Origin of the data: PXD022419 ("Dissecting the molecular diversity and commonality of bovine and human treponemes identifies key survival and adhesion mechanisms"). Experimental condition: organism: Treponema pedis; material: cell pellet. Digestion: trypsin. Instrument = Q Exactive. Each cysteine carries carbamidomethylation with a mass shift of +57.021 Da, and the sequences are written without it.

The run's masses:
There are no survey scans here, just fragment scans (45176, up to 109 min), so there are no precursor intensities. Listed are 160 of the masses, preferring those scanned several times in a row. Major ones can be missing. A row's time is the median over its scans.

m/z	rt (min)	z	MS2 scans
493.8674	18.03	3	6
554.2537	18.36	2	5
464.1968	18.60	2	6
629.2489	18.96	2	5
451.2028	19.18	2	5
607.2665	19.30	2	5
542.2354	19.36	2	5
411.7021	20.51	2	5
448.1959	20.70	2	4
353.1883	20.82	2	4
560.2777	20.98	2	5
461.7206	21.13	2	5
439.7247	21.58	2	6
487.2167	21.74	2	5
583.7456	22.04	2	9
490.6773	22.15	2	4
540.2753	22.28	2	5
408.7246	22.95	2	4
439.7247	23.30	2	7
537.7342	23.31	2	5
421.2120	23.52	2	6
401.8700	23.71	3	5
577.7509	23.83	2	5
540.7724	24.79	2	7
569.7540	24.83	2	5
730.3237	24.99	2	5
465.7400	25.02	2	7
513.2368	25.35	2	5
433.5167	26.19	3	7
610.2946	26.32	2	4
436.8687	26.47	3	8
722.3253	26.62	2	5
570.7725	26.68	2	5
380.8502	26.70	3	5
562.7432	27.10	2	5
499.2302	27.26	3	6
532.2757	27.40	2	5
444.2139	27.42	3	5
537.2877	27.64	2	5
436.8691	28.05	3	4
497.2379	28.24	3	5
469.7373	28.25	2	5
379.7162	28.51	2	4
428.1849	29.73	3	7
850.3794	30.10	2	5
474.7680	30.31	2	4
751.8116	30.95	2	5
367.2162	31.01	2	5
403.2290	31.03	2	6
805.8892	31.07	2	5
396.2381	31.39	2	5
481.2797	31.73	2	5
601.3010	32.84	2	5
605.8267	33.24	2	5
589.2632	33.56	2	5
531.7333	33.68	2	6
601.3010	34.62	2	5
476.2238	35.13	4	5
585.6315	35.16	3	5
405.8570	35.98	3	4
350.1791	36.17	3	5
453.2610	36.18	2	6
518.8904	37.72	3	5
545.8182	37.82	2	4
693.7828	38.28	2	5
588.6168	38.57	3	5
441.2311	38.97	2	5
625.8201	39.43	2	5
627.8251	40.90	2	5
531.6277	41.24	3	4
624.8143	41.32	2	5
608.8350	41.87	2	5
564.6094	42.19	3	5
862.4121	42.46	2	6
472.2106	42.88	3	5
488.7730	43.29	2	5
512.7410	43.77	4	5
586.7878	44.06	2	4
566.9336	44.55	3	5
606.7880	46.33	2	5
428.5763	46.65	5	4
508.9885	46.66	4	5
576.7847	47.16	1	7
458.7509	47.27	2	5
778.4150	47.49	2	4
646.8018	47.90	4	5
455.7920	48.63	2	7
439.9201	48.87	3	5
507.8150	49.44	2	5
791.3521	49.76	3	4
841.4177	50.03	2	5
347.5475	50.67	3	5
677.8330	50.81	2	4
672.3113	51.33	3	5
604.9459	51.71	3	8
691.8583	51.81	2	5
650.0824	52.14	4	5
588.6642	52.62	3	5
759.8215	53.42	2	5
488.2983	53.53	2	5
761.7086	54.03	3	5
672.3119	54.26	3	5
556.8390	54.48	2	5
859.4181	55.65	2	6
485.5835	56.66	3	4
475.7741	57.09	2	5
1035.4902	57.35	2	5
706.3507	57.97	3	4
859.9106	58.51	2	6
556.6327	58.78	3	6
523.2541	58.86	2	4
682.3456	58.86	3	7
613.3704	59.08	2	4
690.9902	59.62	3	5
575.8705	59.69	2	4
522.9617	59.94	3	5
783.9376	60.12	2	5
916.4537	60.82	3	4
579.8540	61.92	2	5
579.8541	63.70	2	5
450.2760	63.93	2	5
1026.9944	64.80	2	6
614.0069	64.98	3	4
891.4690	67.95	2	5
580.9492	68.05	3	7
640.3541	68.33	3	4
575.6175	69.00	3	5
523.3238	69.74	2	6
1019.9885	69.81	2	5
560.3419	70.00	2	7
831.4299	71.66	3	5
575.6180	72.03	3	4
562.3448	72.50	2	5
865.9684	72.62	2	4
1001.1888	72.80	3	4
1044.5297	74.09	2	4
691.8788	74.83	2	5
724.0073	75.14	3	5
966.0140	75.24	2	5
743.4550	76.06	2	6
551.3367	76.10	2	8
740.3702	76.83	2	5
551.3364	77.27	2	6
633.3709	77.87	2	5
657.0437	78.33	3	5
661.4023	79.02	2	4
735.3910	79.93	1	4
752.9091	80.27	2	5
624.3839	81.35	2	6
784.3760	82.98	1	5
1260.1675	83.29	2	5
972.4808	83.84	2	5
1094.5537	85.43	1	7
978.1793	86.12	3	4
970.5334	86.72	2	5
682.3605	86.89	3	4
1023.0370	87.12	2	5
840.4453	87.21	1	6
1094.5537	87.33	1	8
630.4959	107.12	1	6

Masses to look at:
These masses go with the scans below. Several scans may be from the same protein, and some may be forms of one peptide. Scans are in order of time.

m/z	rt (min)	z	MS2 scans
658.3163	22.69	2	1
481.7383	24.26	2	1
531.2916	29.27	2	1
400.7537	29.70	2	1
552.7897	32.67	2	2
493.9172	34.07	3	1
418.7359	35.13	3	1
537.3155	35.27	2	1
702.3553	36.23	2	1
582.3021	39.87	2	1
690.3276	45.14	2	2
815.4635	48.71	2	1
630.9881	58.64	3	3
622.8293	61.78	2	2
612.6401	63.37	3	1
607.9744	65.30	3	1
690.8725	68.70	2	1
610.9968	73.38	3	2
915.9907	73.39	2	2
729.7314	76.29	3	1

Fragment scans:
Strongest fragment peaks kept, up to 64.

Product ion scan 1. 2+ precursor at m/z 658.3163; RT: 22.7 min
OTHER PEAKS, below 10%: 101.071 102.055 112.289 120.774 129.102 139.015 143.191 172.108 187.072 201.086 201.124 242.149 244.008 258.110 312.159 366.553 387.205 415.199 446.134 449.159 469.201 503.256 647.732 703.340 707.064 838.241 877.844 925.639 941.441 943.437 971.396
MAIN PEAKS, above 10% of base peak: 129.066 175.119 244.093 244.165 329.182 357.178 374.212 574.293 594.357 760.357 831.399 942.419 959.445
Labelled peaks:
y1 +R: 175.119
y3 +QA: 374.212
y4 +E: 503.256
y5 +A: 574.293
y6 +E: 703.340
y7 +G: 760.357
y8 +A: 831.399
y9 +Q: 959.445
b2 +AG: 129.066
b3 +D: 244.093
b4 +L: 357.178
b10: 942.419
y9-H2O: 941.441
a2: 101.071
a4: 329.182
internal GE: 187.072
internal EA: 201.086
internal LQ: 242.149
internal EQ: 258.110
imm. E: 102.055
Proposed peptide: AGDLQAGEAEQAR
Assignment confidence: very strong
From: Sodium:dicarboxylate symporter (TPE_2010, S6A8V4, Treponema pedis)

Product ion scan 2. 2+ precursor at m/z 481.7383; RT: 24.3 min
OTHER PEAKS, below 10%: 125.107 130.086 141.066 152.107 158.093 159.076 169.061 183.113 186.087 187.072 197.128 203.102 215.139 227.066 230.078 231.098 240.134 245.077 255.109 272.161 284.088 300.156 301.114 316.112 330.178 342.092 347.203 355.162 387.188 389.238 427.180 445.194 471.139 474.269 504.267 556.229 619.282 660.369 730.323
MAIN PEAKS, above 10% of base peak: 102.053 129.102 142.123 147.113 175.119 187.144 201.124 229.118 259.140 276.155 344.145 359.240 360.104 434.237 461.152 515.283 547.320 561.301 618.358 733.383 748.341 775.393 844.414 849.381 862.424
Labelled peaks:
y1 +K: 147.113
y2 +E: 276.155
y3 +I: 389.238
y4 +D: 504.267
y6 +ED: 748.341
y7 +T: 849.381
b2 +LT: 215.139
y1-H2O: 129.102
y1-NH3: 130.086
y6-H2O: 730.323
b2-H2O: 197.128
b5-H2O: 556.229
a2: 187.144
Proposed peptide: LTEDDIEK
Assignment confidence: very strong
From: Permease (TPE_0314, S5ZRY0, Treponema pedis)
Probably co-isolated: VEDALSATR, 2+, precursor 481.25. Ions: y1 175.119, b2 229.118, b3 344.145, y3 347.203, y4 434.237, y5 547.320, y6 618.358, y7 733.383, y8 862.424

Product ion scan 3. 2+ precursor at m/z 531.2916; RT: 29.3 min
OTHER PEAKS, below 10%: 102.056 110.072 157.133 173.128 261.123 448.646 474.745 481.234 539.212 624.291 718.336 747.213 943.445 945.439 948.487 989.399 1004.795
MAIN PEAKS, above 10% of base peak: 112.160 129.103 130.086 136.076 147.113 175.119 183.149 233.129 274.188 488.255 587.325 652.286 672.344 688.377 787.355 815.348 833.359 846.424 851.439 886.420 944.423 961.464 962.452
Labelled peaks:
y1 +R: 175.119
y4 +QNA: 488.255
y5 +V: 587.325
y6 +T: 688.377
y7 +Y: 851.439
y8 +P: 948.487
y8 2+: 474.745
a2: 183.149
imm. Y: 136.076
Proposed peptide: LPYTVQNAR
Assignment confidence: strong
From: Uncharacterized protein (TPHV1_310012, A0A0B7GV42, Treponema phagedenis)

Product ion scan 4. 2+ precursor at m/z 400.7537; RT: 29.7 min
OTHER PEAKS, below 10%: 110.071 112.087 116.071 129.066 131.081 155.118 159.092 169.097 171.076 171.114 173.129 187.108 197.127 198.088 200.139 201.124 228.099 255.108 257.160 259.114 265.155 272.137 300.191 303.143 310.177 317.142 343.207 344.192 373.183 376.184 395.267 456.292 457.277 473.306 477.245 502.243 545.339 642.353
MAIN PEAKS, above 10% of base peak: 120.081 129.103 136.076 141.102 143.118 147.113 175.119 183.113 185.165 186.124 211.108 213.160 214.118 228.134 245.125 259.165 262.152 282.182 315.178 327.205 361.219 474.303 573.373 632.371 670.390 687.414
Labelled peaks:
y1 +R: 175.119
y2 +S: 262.152
y3 +V: 361.219
y4 +I: 474.303
y5 +V: 573.373
y6 +N: 687.414
b2 +IN: 228.134
b3 +V: 327.205
y2-NH3: 245.125
y3-H2O: 343.207
y3-NH3: 344.192
y4-H2O: 456.292
y4-NH3: 457.277
y6-NH3: 670.390
b2-NH3: 211.108
b3-NH3: 310.177
a2: 200.139
internal VS-H2O: 169.097
internal VI-CO: 185.165
internal NV-CO: 186.124
internal VS: 187.108
internal VI: 213.160
internal NV: 214.118
internal IVS-H2O: 282.182
internal IVS: 300.191
imm. R-NH3: 112.087
Proposed peptide: INVIVSR
Assignment confidence: very strong
From: PASTA domain containing protein (TPE_2737, S6A9A0, Treponema pedis)

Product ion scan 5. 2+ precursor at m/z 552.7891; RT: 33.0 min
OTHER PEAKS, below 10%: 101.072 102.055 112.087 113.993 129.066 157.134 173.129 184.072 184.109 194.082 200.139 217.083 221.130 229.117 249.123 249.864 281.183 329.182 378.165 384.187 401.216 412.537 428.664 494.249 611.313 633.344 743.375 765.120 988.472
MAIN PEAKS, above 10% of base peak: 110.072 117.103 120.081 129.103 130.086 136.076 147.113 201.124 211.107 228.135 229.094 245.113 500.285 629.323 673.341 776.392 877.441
Labelled peaks:
y2 +PE: 245.113
y3 +R: 401.216
y4 +V: 500.285
y5 +E: 629.323
y6 +F: 776.392
y7 +T: 877.441
b2 +VQ: 228.135
b3 +T: 329.182
y3-NH3: 384.187
y5-H2O: 611.313
y8-NH3: 988.472
y8-H2O 2+: 494.249
b2-NH3: 211.107
a2: 200.139
internal EV-CO: 201.124
internal TF-CO: 221.130
internal EV: 229.117
internal TF: 249.123
internal TFE: 378.165
imm. Q: 101.072
imm. E: 102.055
imm. R-NH3: 112.087
imm. F: 120.081
Proposed peptide: VQTFEVRPE
Assignment confidence: very strong
From: PASTA domain containing protein (TPE_2737, S6A9A0, Treponema pedis)

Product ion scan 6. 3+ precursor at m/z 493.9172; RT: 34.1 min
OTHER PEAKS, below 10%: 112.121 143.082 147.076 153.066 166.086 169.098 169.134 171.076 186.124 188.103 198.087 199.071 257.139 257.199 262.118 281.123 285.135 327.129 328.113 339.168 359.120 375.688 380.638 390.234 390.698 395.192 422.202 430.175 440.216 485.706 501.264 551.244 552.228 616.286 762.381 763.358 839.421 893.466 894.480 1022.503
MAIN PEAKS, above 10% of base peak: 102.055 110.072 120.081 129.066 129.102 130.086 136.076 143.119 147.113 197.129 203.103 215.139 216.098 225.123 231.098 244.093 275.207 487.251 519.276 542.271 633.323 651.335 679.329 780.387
Labelled peaks:
y1 +K: 147.113
y2 +K: 275.207
y3 +D: 390.234
y4 +E: 519.276
y5 +N: 633.323
y6 +F: 780.387
y6 2+: 390.698
y7 +I: 893.466
y1-H2O: 129.102
y1-NH3: 130.086
y2-H2O: 257.199
y4-H2O: 501.264
y6-H2O: 762.381
y6-NH3: 763.358
b2-H2O: 225.123
b3-H2O: 339.168
b4-H2O: 440.216
a1: 102.055
a2: 215.139
internal NT-CO: 188.103
internal NT-H2O: 198.087
internal TE-CO: 203.103
internal NT: 216.098
internal TE: 231.098
internal NE: 244.093
internal FN: 262.118
internal NED: 359.120
imm. F: 120.081
Proposed peptide: ELNTEIFNEDKK
Assignment confidence: very strong
From: Sodium:dicarboxylate symporter (TPE_2010, S6A8V4, Treponema pedis)

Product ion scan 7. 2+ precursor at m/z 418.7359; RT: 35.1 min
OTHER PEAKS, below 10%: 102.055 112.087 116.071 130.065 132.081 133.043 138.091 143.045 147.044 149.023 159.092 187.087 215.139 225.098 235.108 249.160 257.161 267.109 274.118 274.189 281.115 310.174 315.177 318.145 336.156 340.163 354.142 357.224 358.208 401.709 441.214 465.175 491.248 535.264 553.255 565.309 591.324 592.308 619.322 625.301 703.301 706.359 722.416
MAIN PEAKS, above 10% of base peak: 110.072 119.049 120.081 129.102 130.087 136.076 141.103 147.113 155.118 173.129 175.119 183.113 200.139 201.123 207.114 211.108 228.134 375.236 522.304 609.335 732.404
Labelled peaks:
y1 +R: 175.119
y2 +V: 274.189
y3 +T: 375.236
y4 +F: 522.304
y5 +S: 609.335
y6 +L: 722.416
b2 +NL: 228.134
y2-NH3: 257.161
y3-H2O: 357.224
y3-NH3: 358.208
y5-H2O: 591.324
y5-NH3: 592.308
b2-NH3: 211.108
a2: 200.139
internal LS-CO: 173.129
internal LS-H2O: 183.113
internal LS: 201.123
internal SF-CO: 207.114
internal SF: 235.108
internal SFT-H2O: 318.145
internal SFT: 336.156
imm. R-NH3: 112.087
imm. F: 120.081
Proposed peptide: NLSFTVR
Assignment confidence: very strong
From: Sodium:dicarboxylate symporter (TPE_2010, S6A8V4, Treponema pedis)

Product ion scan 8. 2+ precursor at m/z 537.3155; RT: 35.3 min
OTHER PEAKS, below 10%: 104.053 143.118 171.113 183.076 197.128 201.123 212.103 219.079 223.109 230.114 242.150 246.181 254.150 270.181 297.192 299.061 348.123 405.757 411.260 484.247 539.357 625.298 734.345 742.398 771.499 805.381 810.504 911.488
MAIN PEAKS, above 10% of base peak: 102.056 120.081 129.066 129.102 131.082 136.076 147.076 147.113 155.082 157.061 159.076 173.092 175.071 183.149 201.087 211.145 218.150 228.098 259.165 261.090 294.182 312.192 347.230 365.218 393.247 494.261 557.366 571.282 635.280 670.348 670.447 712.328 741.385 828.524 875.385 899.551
Labelled peaks:
y1 +K: 147.113
y2 +V: 246.181
y3 +T: 347.230
y5 +PL: 557.366
y6 +L: 670.447
y7 +T: 771.499
y8 +G: 828.524
y9 +A: 899.551
b2 +SS: 175.071
y1-H2O: 129.102
y5-H2O: 539.357
y5-H2O 2+: 270.181
y8-H2O: 810.504
y8-H2O 2+: 405.757
b2-H2O: 157.061
b3-H2O: 228.098
a2: 147.076
internal AGT-H2O: 212.103
internal AGT: 230.114
internal TLP-H2O: 294.182
internal TLP: 312.192
internal PLTV: 411.260
Proposed peptide: SSAGTLPLTVK
Assignment confidence: very strong
From: Sodium:dicarboxylate symporter (TPE_2010, S6A8V4, Treponema pedis)

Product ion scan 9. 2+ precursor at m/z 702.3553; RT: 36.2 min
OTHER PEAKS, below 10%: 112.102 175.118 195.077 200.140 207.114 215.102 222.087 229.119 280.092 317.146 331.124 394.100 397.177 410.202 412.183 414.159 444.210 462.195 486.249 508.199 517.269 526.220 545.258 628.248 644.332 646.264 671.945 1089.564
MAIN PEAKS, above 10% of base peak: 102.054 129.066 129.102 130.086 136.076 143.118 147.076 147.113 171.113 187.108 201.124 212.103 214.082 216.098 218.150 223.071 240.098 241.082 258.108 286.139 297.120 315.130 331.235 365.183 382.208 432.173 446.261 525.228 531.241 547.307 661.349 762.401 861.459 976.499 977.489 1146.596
Labelled peaks:
y1 +K: 147.113
y2 +A: 218.150
y3 +I: 331.235
y4 +D: 446.261
y5 +T: 547.307
y6 +N: 661.349
y7 +T: 762.401
y8 +V: 861.459
y9 +D: 976.499
y10 +L: 1089.564
y11 +G: 1146.596
b2 +EQ: 258.108
b3 +G: 315.130
y1-H2O: 129.102
y1-NH3: 130.086
y2-H2O: 200.140
y2-NH3: 201.124
y6-NH3: 644.332
b2-H2O: 240.098
b2-NH3: 241.082
b3-H2O: 297.120
b4-H2O: 410.202
b5-H2O: 525.228
b5-NH3: 526.220
a1: 102.054
internal GL-CO: 143.118
internal GL: 171.113
internal DV-CO: 187.108
internal DV: 215.102
internal TN: 216.098
internal LD: 229.119
internal GLD: 286.139
internal TNT: 317.146
internal NTD: 331.124
internal TNTD: 432.173
internal NTDI: 444.210
Proposed peptide: EQGLDVTNTDIAK
Assignment confidence: very strong
From: Permease (TPE_0314, S5ZRY0, Treponema pedis)

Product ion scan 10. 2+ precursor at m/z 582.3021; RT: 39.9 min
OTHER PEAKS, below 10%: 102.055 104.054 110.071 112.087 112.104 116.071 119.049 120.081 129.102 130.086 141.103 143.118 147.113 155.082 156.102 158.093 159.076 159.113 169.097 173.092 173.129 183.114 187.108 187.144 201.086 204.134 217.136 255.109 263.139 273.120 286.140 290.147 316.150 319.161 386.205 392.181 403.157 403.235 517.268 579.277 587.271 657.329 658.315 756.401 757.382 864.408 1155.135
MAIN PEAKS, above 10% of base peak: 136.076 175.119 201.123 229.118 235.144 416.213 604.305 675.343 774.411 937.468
Labelled peaks:
y1 +K: 147.113
y2 +G: 204.134
y3 +D: 319.161
y4 +P: 416.213
y5 +Y: 579.277
y8 +DAV: 864.408
b2 +VS: 187.108
y1-H2O: 129.102
y1-NH3: 130.086
b2-H2O: 169.097
a2: 159.113
internal DAV: 286.140
internal SLD: 316.150
imm. Y: 136.076
Proposed peptide: VSLDAVYPDGK
Assignment confidence: strong
From: PASTA domain containing protein (TPE_2737, S6A9A0, Treponema pedis)

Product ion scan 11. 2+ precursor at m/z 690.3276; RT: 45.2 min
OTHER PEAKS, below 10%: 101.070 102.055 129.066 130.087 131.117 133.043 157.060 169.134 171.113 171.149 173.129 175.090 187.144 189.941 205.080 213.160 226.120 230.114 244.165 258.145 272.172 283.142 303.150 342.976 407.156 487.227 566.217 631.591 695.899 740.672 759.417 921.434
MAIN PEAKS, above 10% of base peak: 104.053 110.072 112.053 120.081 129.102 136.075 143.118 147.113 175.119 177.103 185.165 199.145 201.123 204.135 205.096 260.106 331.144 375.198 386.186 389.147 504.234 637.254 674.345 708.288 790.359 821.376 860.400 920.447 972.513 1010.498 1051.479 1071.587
Labelled peaks:
y1 +K: 147.113
y2 +G: 204.135
y4 +GN: 375.198
y5 +E: 504.234
y7 +GI: 674.345
y9 +AD: 860.400
b2 +GF: 205.096
b4 +SD: 407.156
y1-H2O: 129.102
y1-NH3: 130.087
y8-H2O 2+: 386.186
b4-H2O: 389.147
a2: 177.103
imm. E: 102.055
imm. F: 120.081
Proposed peptide: GFSDIADGIEGNGK
Assignment confidence: very strong
From: PASTA domain containing protein (TPE_2737, S6A9A0, Treponema pedis)
Probably co-isolated: AGMAMVLAACCAR, 2+, precursor 691.32. Ions: b2 129.066, y1 175.119, b3 260.106, b4 331.144, y4 566.217, y5 637.254, y6 708.288, y7 821.376, y8 920.447, y9 1051.479

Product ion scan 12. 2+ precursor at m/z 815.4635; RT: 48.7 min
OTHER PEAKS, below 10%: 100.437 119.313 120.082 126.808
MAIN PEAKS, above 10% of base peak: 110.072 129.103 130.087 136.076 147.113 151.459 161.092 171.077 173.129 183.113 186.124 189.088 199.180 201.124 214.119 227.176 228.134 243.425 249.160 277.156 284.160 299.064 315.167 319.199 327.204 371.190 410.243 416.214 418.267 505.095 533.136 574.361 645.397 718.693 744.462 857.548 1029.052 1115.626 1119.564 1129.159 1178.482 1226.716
Labelled peaks:
y1 +K: 147.113
y3 +TA: 319.199
y4 +V: 418.267
y6 +GV: 574.361
y7 +A: 645.397
y8 +V: 744.462
y9 +I: 857.548
b2 +TS: 189.088
b4 +LN: 416.214
y1-H2O: 129.103
y1-NH3: 130.087
y2-NH3: 201.124
b2-H2O: 171.077
b3-H2O: 284.160
a2: 161.092
internal VAG: 228.134
internal SLN: 315.167
internal LNV: 327.204
Proposed peptide: TSLNVNGSIVAGVVTAK
Assignment confidence: very strong
From: Sodium:dicarboxylate symporter (TPE_2010, S6A8V4, Treponema pedis)

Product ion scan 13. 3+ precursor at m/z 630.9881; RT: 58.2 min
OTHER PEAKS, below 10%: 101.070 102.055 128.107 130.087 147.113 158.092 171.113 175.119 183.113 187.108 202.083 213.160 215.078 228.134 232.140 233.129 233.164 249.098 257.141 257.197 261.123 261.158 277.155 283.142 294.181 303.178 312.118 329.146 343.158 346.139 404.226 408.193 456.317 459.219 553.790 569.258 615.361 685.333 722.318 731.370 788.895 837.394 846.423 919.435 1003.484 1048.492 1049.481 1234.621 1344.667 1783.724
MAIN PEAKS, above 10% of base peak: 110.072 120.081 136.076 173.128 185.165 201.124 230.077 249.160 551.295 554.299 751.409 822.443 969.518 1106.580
Labelled peaks:
y1 +R: 175.119
y2 +G: 232.140
y3 +A: 303.178
y4 +T: 404.226
y5 +F: 551.295
y7 +SL: 751.409
y8 +A: 822.443
y9 +F: 969.518
y10 +H: 1106.580
y10 2+: 553.790
y11 +Q: 1234.621
y14 2+ +DVQ: 788.895
b2 +SL: 201.124
y1-NH3: 158.092
y12-H2O: 1344.667
y15-NH3 2+: 837.394
b2-H2O: 183.113
a2: 173.128
internal ND-CO: 202.083
internal LN: 228.134
internal ND: 230.077
internal LF-CO: 233.164
internal LF: 261.158
internal NDV: 329.146
imm. Q: 101.070
imm. H: 110.072
imm. F: 120.081
Proposed peptide: SLNDVQQHFASLFTAGR
Assignment confidence: very strong
From: PASTA domain containing protein (TPE_2737, S6A9A0, Treponema pedis)

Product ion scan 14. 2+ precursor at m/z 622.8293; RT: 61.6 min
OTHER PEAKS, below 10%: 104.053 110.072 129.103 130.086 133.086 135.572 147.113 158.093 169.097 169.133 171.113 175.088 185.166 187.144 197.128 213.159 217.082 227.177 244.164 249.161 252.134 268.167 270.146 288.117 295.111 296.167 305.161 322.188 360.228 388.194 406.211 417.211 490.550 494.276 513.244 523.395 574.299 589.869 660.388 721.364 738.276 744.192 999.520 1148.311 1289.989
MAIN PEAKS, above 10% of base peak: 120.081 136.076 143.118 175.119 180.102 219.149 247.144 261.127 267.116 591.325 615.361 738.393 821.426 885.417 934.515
Labelled peaks:
y1 +R: 175.119
y2 +F: 322.188
y4 +AT: 494.276
y5 +P: 591.325
y5 2+: 296.167
y6 +F: 738.393
b2 +FV: 247.144
b3 +I: 360.228
y1-NH3: 158.093
y2-NH3: 305.161
y3-NH3: 406.211
y5-NH3: 574.299
y6-NH3: 721.364
y7-CH4SO: 821.426
y8-CH4SO: 934.515
a2: 219.149
internal PA: 169.097
internal VI-CO: 185.166
internal VI: 213.159
internal PAT-H2O: 252.134
internal IM[Oxidation]: 261.127
internal M[Oxidation]F-CO: 267.116
internal PAT: 270.146
internal M[Oxidation]F: 295.111
internal FPAT: 417.211
imm. M: 104.053
imm. F: 120.081
Proposed peptide: FVIM[Oxidation]FPATFR
Assignment confidence: very strong
From: Uncharacterized protein (TPHV1_310012, A0A0B7GV42, Treponema phagedenis)

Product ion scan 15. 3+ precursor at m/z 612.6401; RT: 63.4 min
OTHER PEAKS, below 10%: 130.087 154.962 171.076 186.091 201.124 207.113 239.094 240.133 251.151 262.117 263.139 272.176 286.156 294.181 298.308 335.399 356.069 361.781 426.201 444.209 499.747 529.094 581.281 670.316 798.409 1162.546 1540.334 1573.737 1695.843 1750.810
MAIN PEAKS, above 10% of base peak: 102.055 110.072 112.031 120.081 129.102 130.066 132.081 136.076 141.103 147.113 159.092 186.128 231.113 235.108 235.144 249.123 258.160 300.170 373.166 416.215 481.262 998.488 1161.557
Labelled peaks:
y1 +K: 147.113
y2 +F: 294.181
y5 +DFN: 670.316
y6 +K: 798.409
y8 +AE: 998.488
y8 2+: 499.747
y9 +Y: 1161.557
y9 2+: 581.281
y1-H2O: 129.102
y1-NH3: 130.087
a1: 102.055
a2: 249.123
internal YA-CO: 207.113
internal YA: 235.108
internal VY-CO: 235.144
internal WV-CO: 258.160
internal FN: 262.117
internal VY: 263.139
internal LW-CO: 272.176
internal WV: 286.156
internal LW: 300.170
internal AEKD: 444.209
imm. F: 120.081
imm. Y: 136.076
imm. W: 159.092
Proposed peptide: EFLWVYAEKDFNFK
Assignment confidence: strong
From: Uncharacterized protein (TPHV1_310012, A0A0B7GV42, Treponema phagedenis)

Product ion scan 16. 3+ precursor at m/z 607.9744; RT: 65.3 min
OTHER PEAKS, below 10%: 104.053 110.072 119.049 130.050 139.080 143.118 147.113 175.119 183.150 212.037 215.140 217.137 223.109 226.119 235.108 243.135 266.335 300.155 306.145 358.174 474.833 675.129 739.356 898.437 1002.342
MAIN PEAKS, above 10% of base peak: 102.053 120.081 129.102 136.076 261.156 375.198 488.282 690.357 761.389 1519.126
Labelled peaks:
y1 +K: 147.113
y2 +N: 261.156
y3 +N: 375.198
y4 +L: 488.282
y6 +AM: 690.357
y7 +A: 761.389
b2 +LE: 243.135
b3 +G: 300.155
b9: 898.437
y1-H2O: 129.102
y3-NH3: 358.174
a2: 215.140
internal YA: 235.108
internal YAA: 306.145
imm. E: 102.053
imm. M: 104.053
imm. Y: 136.076
Proposed peptide: LEGAGLEEVYAAMLNNK
Assignment confidence: very strong
From: PASTA domain containing protein (TPE_2737, S6A9A0, Treponema pedis)

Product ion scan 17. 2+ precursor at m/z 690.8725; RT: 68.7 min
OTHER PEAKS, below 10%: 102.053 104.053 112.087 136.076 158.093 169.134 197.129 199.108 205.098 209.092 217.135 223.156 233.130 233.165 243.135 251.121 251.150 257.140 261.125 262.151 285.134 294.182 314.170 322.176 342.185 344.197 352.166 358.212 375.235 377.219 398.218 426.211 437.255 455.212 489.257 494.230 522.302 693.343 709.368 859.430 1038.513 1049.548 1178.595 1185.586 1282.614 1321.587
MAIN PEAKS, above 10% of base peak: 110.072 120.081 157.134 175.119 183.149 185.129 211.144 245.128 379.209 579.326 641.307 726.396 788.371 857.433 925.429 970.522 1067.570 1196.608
Labelled peaks:
y1 +R: 175.119
y2 +S: 262.151
y3 +I: 375.235
y4 +F: 522.302
y5 +G: 579.326
y6 +F: 726.396
y7 +M: 857.433
y8 +L: 970.522
y9 +P: 1067.570
y10 +E: 1196.608
b2 +AL: 185.129
b3 +E: 314.170
b8: 859.430
y1-NH3: 158.093
y2-NH3: 245.128
y3-NH3: 358.212
y6-NH3: 709.368
y9-H2O: 1049.548
y10-H2O: 1178.595
a2: 157.134
internal PL-CO: 183.149
internal FG: 205.098
internal PL: 211.144
internal LE: 243.135
internal PLM: 342.185
internal FGF: 352.166
internal PLMF: 489.257
internal PLMFGF: 693.343
imm. E: 102.053
imm. M: 104.053
imm. R-NH3: 112.087
imm. F: 120.081
Proposed peptide: ALEPLMFGFISR
Assignment confidence: very strong
From: Sodium:dicarboxylate symporter (TPE_2010, S6A8V4, Treponema pedis)

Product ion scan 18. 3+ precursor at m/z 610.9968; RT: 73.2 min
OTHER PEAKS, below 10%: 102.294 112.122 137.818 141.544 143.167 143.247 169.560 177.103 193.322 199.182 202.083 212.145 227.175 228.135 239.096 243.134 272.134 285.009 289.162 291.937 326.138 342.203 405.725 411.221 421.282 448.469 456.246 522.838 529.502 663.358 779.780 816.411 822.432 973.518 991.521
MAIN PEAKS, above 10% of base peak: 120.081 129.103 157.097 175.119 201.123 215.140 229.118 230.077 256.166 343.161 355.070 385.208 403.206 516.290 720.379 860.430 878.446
Labelled peaks:
y1 +R: 175.119
y2 +N: 289.162
y3 +N: 403.206
y4 +I: 516.290
y5 +F: 663.358
y6 +G: 720.379
y7 2+ +T: 411.221
y8 +G: 878.446
b2 +GV: 157.097
b3 +V: 256.166
b4 +E: 385.208
y2-NH3: 272.134
y8-H2O: 860.430
y9-H2O: 973.518
b8-H2O: 822.432
a2: 129.103
internal IL-CO: 199.182
internal VE-CO: 201.123
internal ND-CO: 202.083
internal EI-CO: 215.140
internal IL: 227.175
internal LN: 228.135
internal VE: 229.118
internal ND: 230.077
internal EI: 243.134
internal VEI: 342.203
internal LND: 343.161
internal ILND: 456.246
imm. F: 120.081
Proposed peptide: GVVEILNDIGTGFINNR
Assignment confidence: very strong
From: Permease (TPE_0314, S5ZRY0, Treponema pedis)

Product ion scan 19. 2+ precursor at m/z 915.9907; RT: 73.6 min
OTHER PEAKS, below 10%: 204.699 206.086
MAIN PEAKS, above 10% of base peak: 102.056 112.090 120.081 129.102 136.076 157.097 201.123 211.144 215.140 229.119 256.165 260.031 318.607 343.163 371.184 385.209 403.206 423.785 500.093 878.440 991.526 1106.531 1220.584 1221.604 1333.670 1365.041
Same neutral mass as scan 18, at another charge and at about the same time. Shared peaks include scan 18's b2, b3, b4, y3 and y8.
Labelled peaks:
y3 +NNR: 403.206
y8: 878.440
y9 +I: 991.526
y11 +ND: 1220.584
y12 +L: 1333.670
b2 +GV: 157.097
b3 +V: 256.165
b4 +E: 385.209
a2: 129.102
internal VE-CO: 201.123
internal VE: 229.119
imm. E: 102.056
imm. F: 120.081
Proposed peptide: GVVEILNDIGTGFINNR
Assignment confidence: very strong
From: Permease (TPE_0314, S5ZRY0, Treponema pedis)

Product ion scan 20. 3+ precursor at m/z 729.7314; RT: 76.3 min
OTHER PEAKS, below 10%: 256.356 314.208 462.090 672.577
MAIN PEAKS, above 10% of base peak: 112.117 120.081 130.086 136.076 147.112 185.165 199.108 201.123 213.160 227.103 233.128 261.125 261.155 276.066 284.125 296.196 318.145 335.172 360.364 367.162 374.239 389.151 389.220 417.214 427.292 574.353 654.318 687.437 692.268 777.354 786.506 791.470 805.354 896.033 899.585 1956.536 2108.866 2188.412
Labelled peaks:
y1 +K: 147.112
y2 +N: 261.155
y3 +L: 374.239
y5 +TV: 574.353
y6 +L: 687.437
y7 +V: 786.506
y8 +L: 899.585
b2 +CD: 276.066
b3 +I: 389.151
b7: 805.354
y1-NH3: 130.086
a7: 777.354
internal PEG: 284.125
internal TVL-H2O: 296.196
internal TVL: 314.208
internal PYG: 318.145
internal PYGV: 417.214
internal LVLT: 427.292
imm. Y: 136.076
Proposed peptide: CDIPYGVPEGTVLVLTVLNK
Assignment confidence: very strong
From: PASTA domain containing protein (TPE_2737, S6A9A0, Treponema pedis)

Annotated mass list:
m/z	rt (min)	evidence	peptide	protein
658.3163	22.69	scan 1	AGDLQAGEAEQAR	Sodium:dicarboxylate symporter (S6A8V4)
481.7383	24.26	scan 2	LTEDDIEK	Permease (S5ZRY0)
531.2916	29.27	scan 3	LPYTVQNAR	Uncharacterized protein (A0A0B7GV42)
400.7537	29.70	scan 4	INVIVSR	PASTA domain containing protein (S6A9A0)
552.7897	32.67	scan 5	VQTFEVRPE	PASTA domain containing protein (S6A9A0)
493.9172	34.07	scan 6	ELNTEIFNEDKK	Sodium:dicarboxylate symporter (S6A8V4)
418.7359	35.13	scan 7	NLSFTVR	Sodium:dicarboxylate symporter (S6A8V4)
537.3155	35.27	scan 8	SSAGTLPLTVK	Sodium:dicarboxylate symporter (S6A8V4)
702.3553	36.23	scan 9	EQGLDVTNTDIAK	Permease (S5ZRY0)
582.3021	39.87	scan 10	VSLDAVYPDGK	PASTA domain containing protein (S6A9A0)
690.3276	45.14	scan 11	GFSDIADGIEGNGK	PASTA domain containing protein (S6A9A0)
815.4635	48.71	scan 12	TSLNVNGSIVAGVVTAK	Sodium:dicarboxylate symporter (S6A8V4)
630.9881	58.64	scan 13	SLNDVQQHFASLFTAGR	PASTA domain containing protein (S6A9A0)
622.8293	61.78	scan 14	FVIM[Oxidation]FPATFR	Uncharacterized protein (A0A0B7GV42)
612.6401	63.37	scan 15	EFLWVYAEKDFNFK	Uncharacterized protein (A0A0B7GV42)
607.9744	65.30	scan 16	LEGAGLEEVYAAMLNNK	PASTA domain containing protein (S6A9A0)
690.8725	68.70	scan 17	ALEPLMFGFISR	Sodium:dicarboxylate symporter (S6A8V4)
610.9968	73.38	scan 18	GVVEILNDIGTGFINNR	Permease (S5ZRY0)
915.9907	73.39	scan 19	GVVEILNDIGTGFINNR	Permease (S5ZRY0)
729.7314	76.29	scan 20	CDIPYGVPEGTVLVLTVLNK	PASTA domain containing protein (S6A9A0)

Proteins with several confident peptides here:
- Scans 1, 6, 7, 8, 12 and 17: 6 peptides of Sodium:dicarboxylate symporter (TPE_2010, S6A8V4, Treponema pedis). These scans cover residues 32-38, 139-151, 300-322, 430-446 and 450-461 of its 463 residues.
- Scans 2, 9, 18 and 19: 3 peptides of Permease (TPE_0314, S5ZRY0, Treponema pedis). These scans cover residues 59-75, 157-164 and 199-211 of its 243 residues.
- Scans 3, 14 and 15: 3 peptides of Uncharacterized protein (TPHV1_310012, A0A0B7GV42, Treponema phagedenis). These scans cover residues 34-42, 46-59 and 81-90 of its 198 residues.
- Scans 4, 5, 10, 11, 13, 16 and 20: 7 peptides of PASTA domain containing protein (TPE_2737, S6A9A0, Treponema pedis). These scans cover residues 2-15, 103-109, 123-139, 196-212, 278-288, 302-321 and 323-331 of its 331 residues.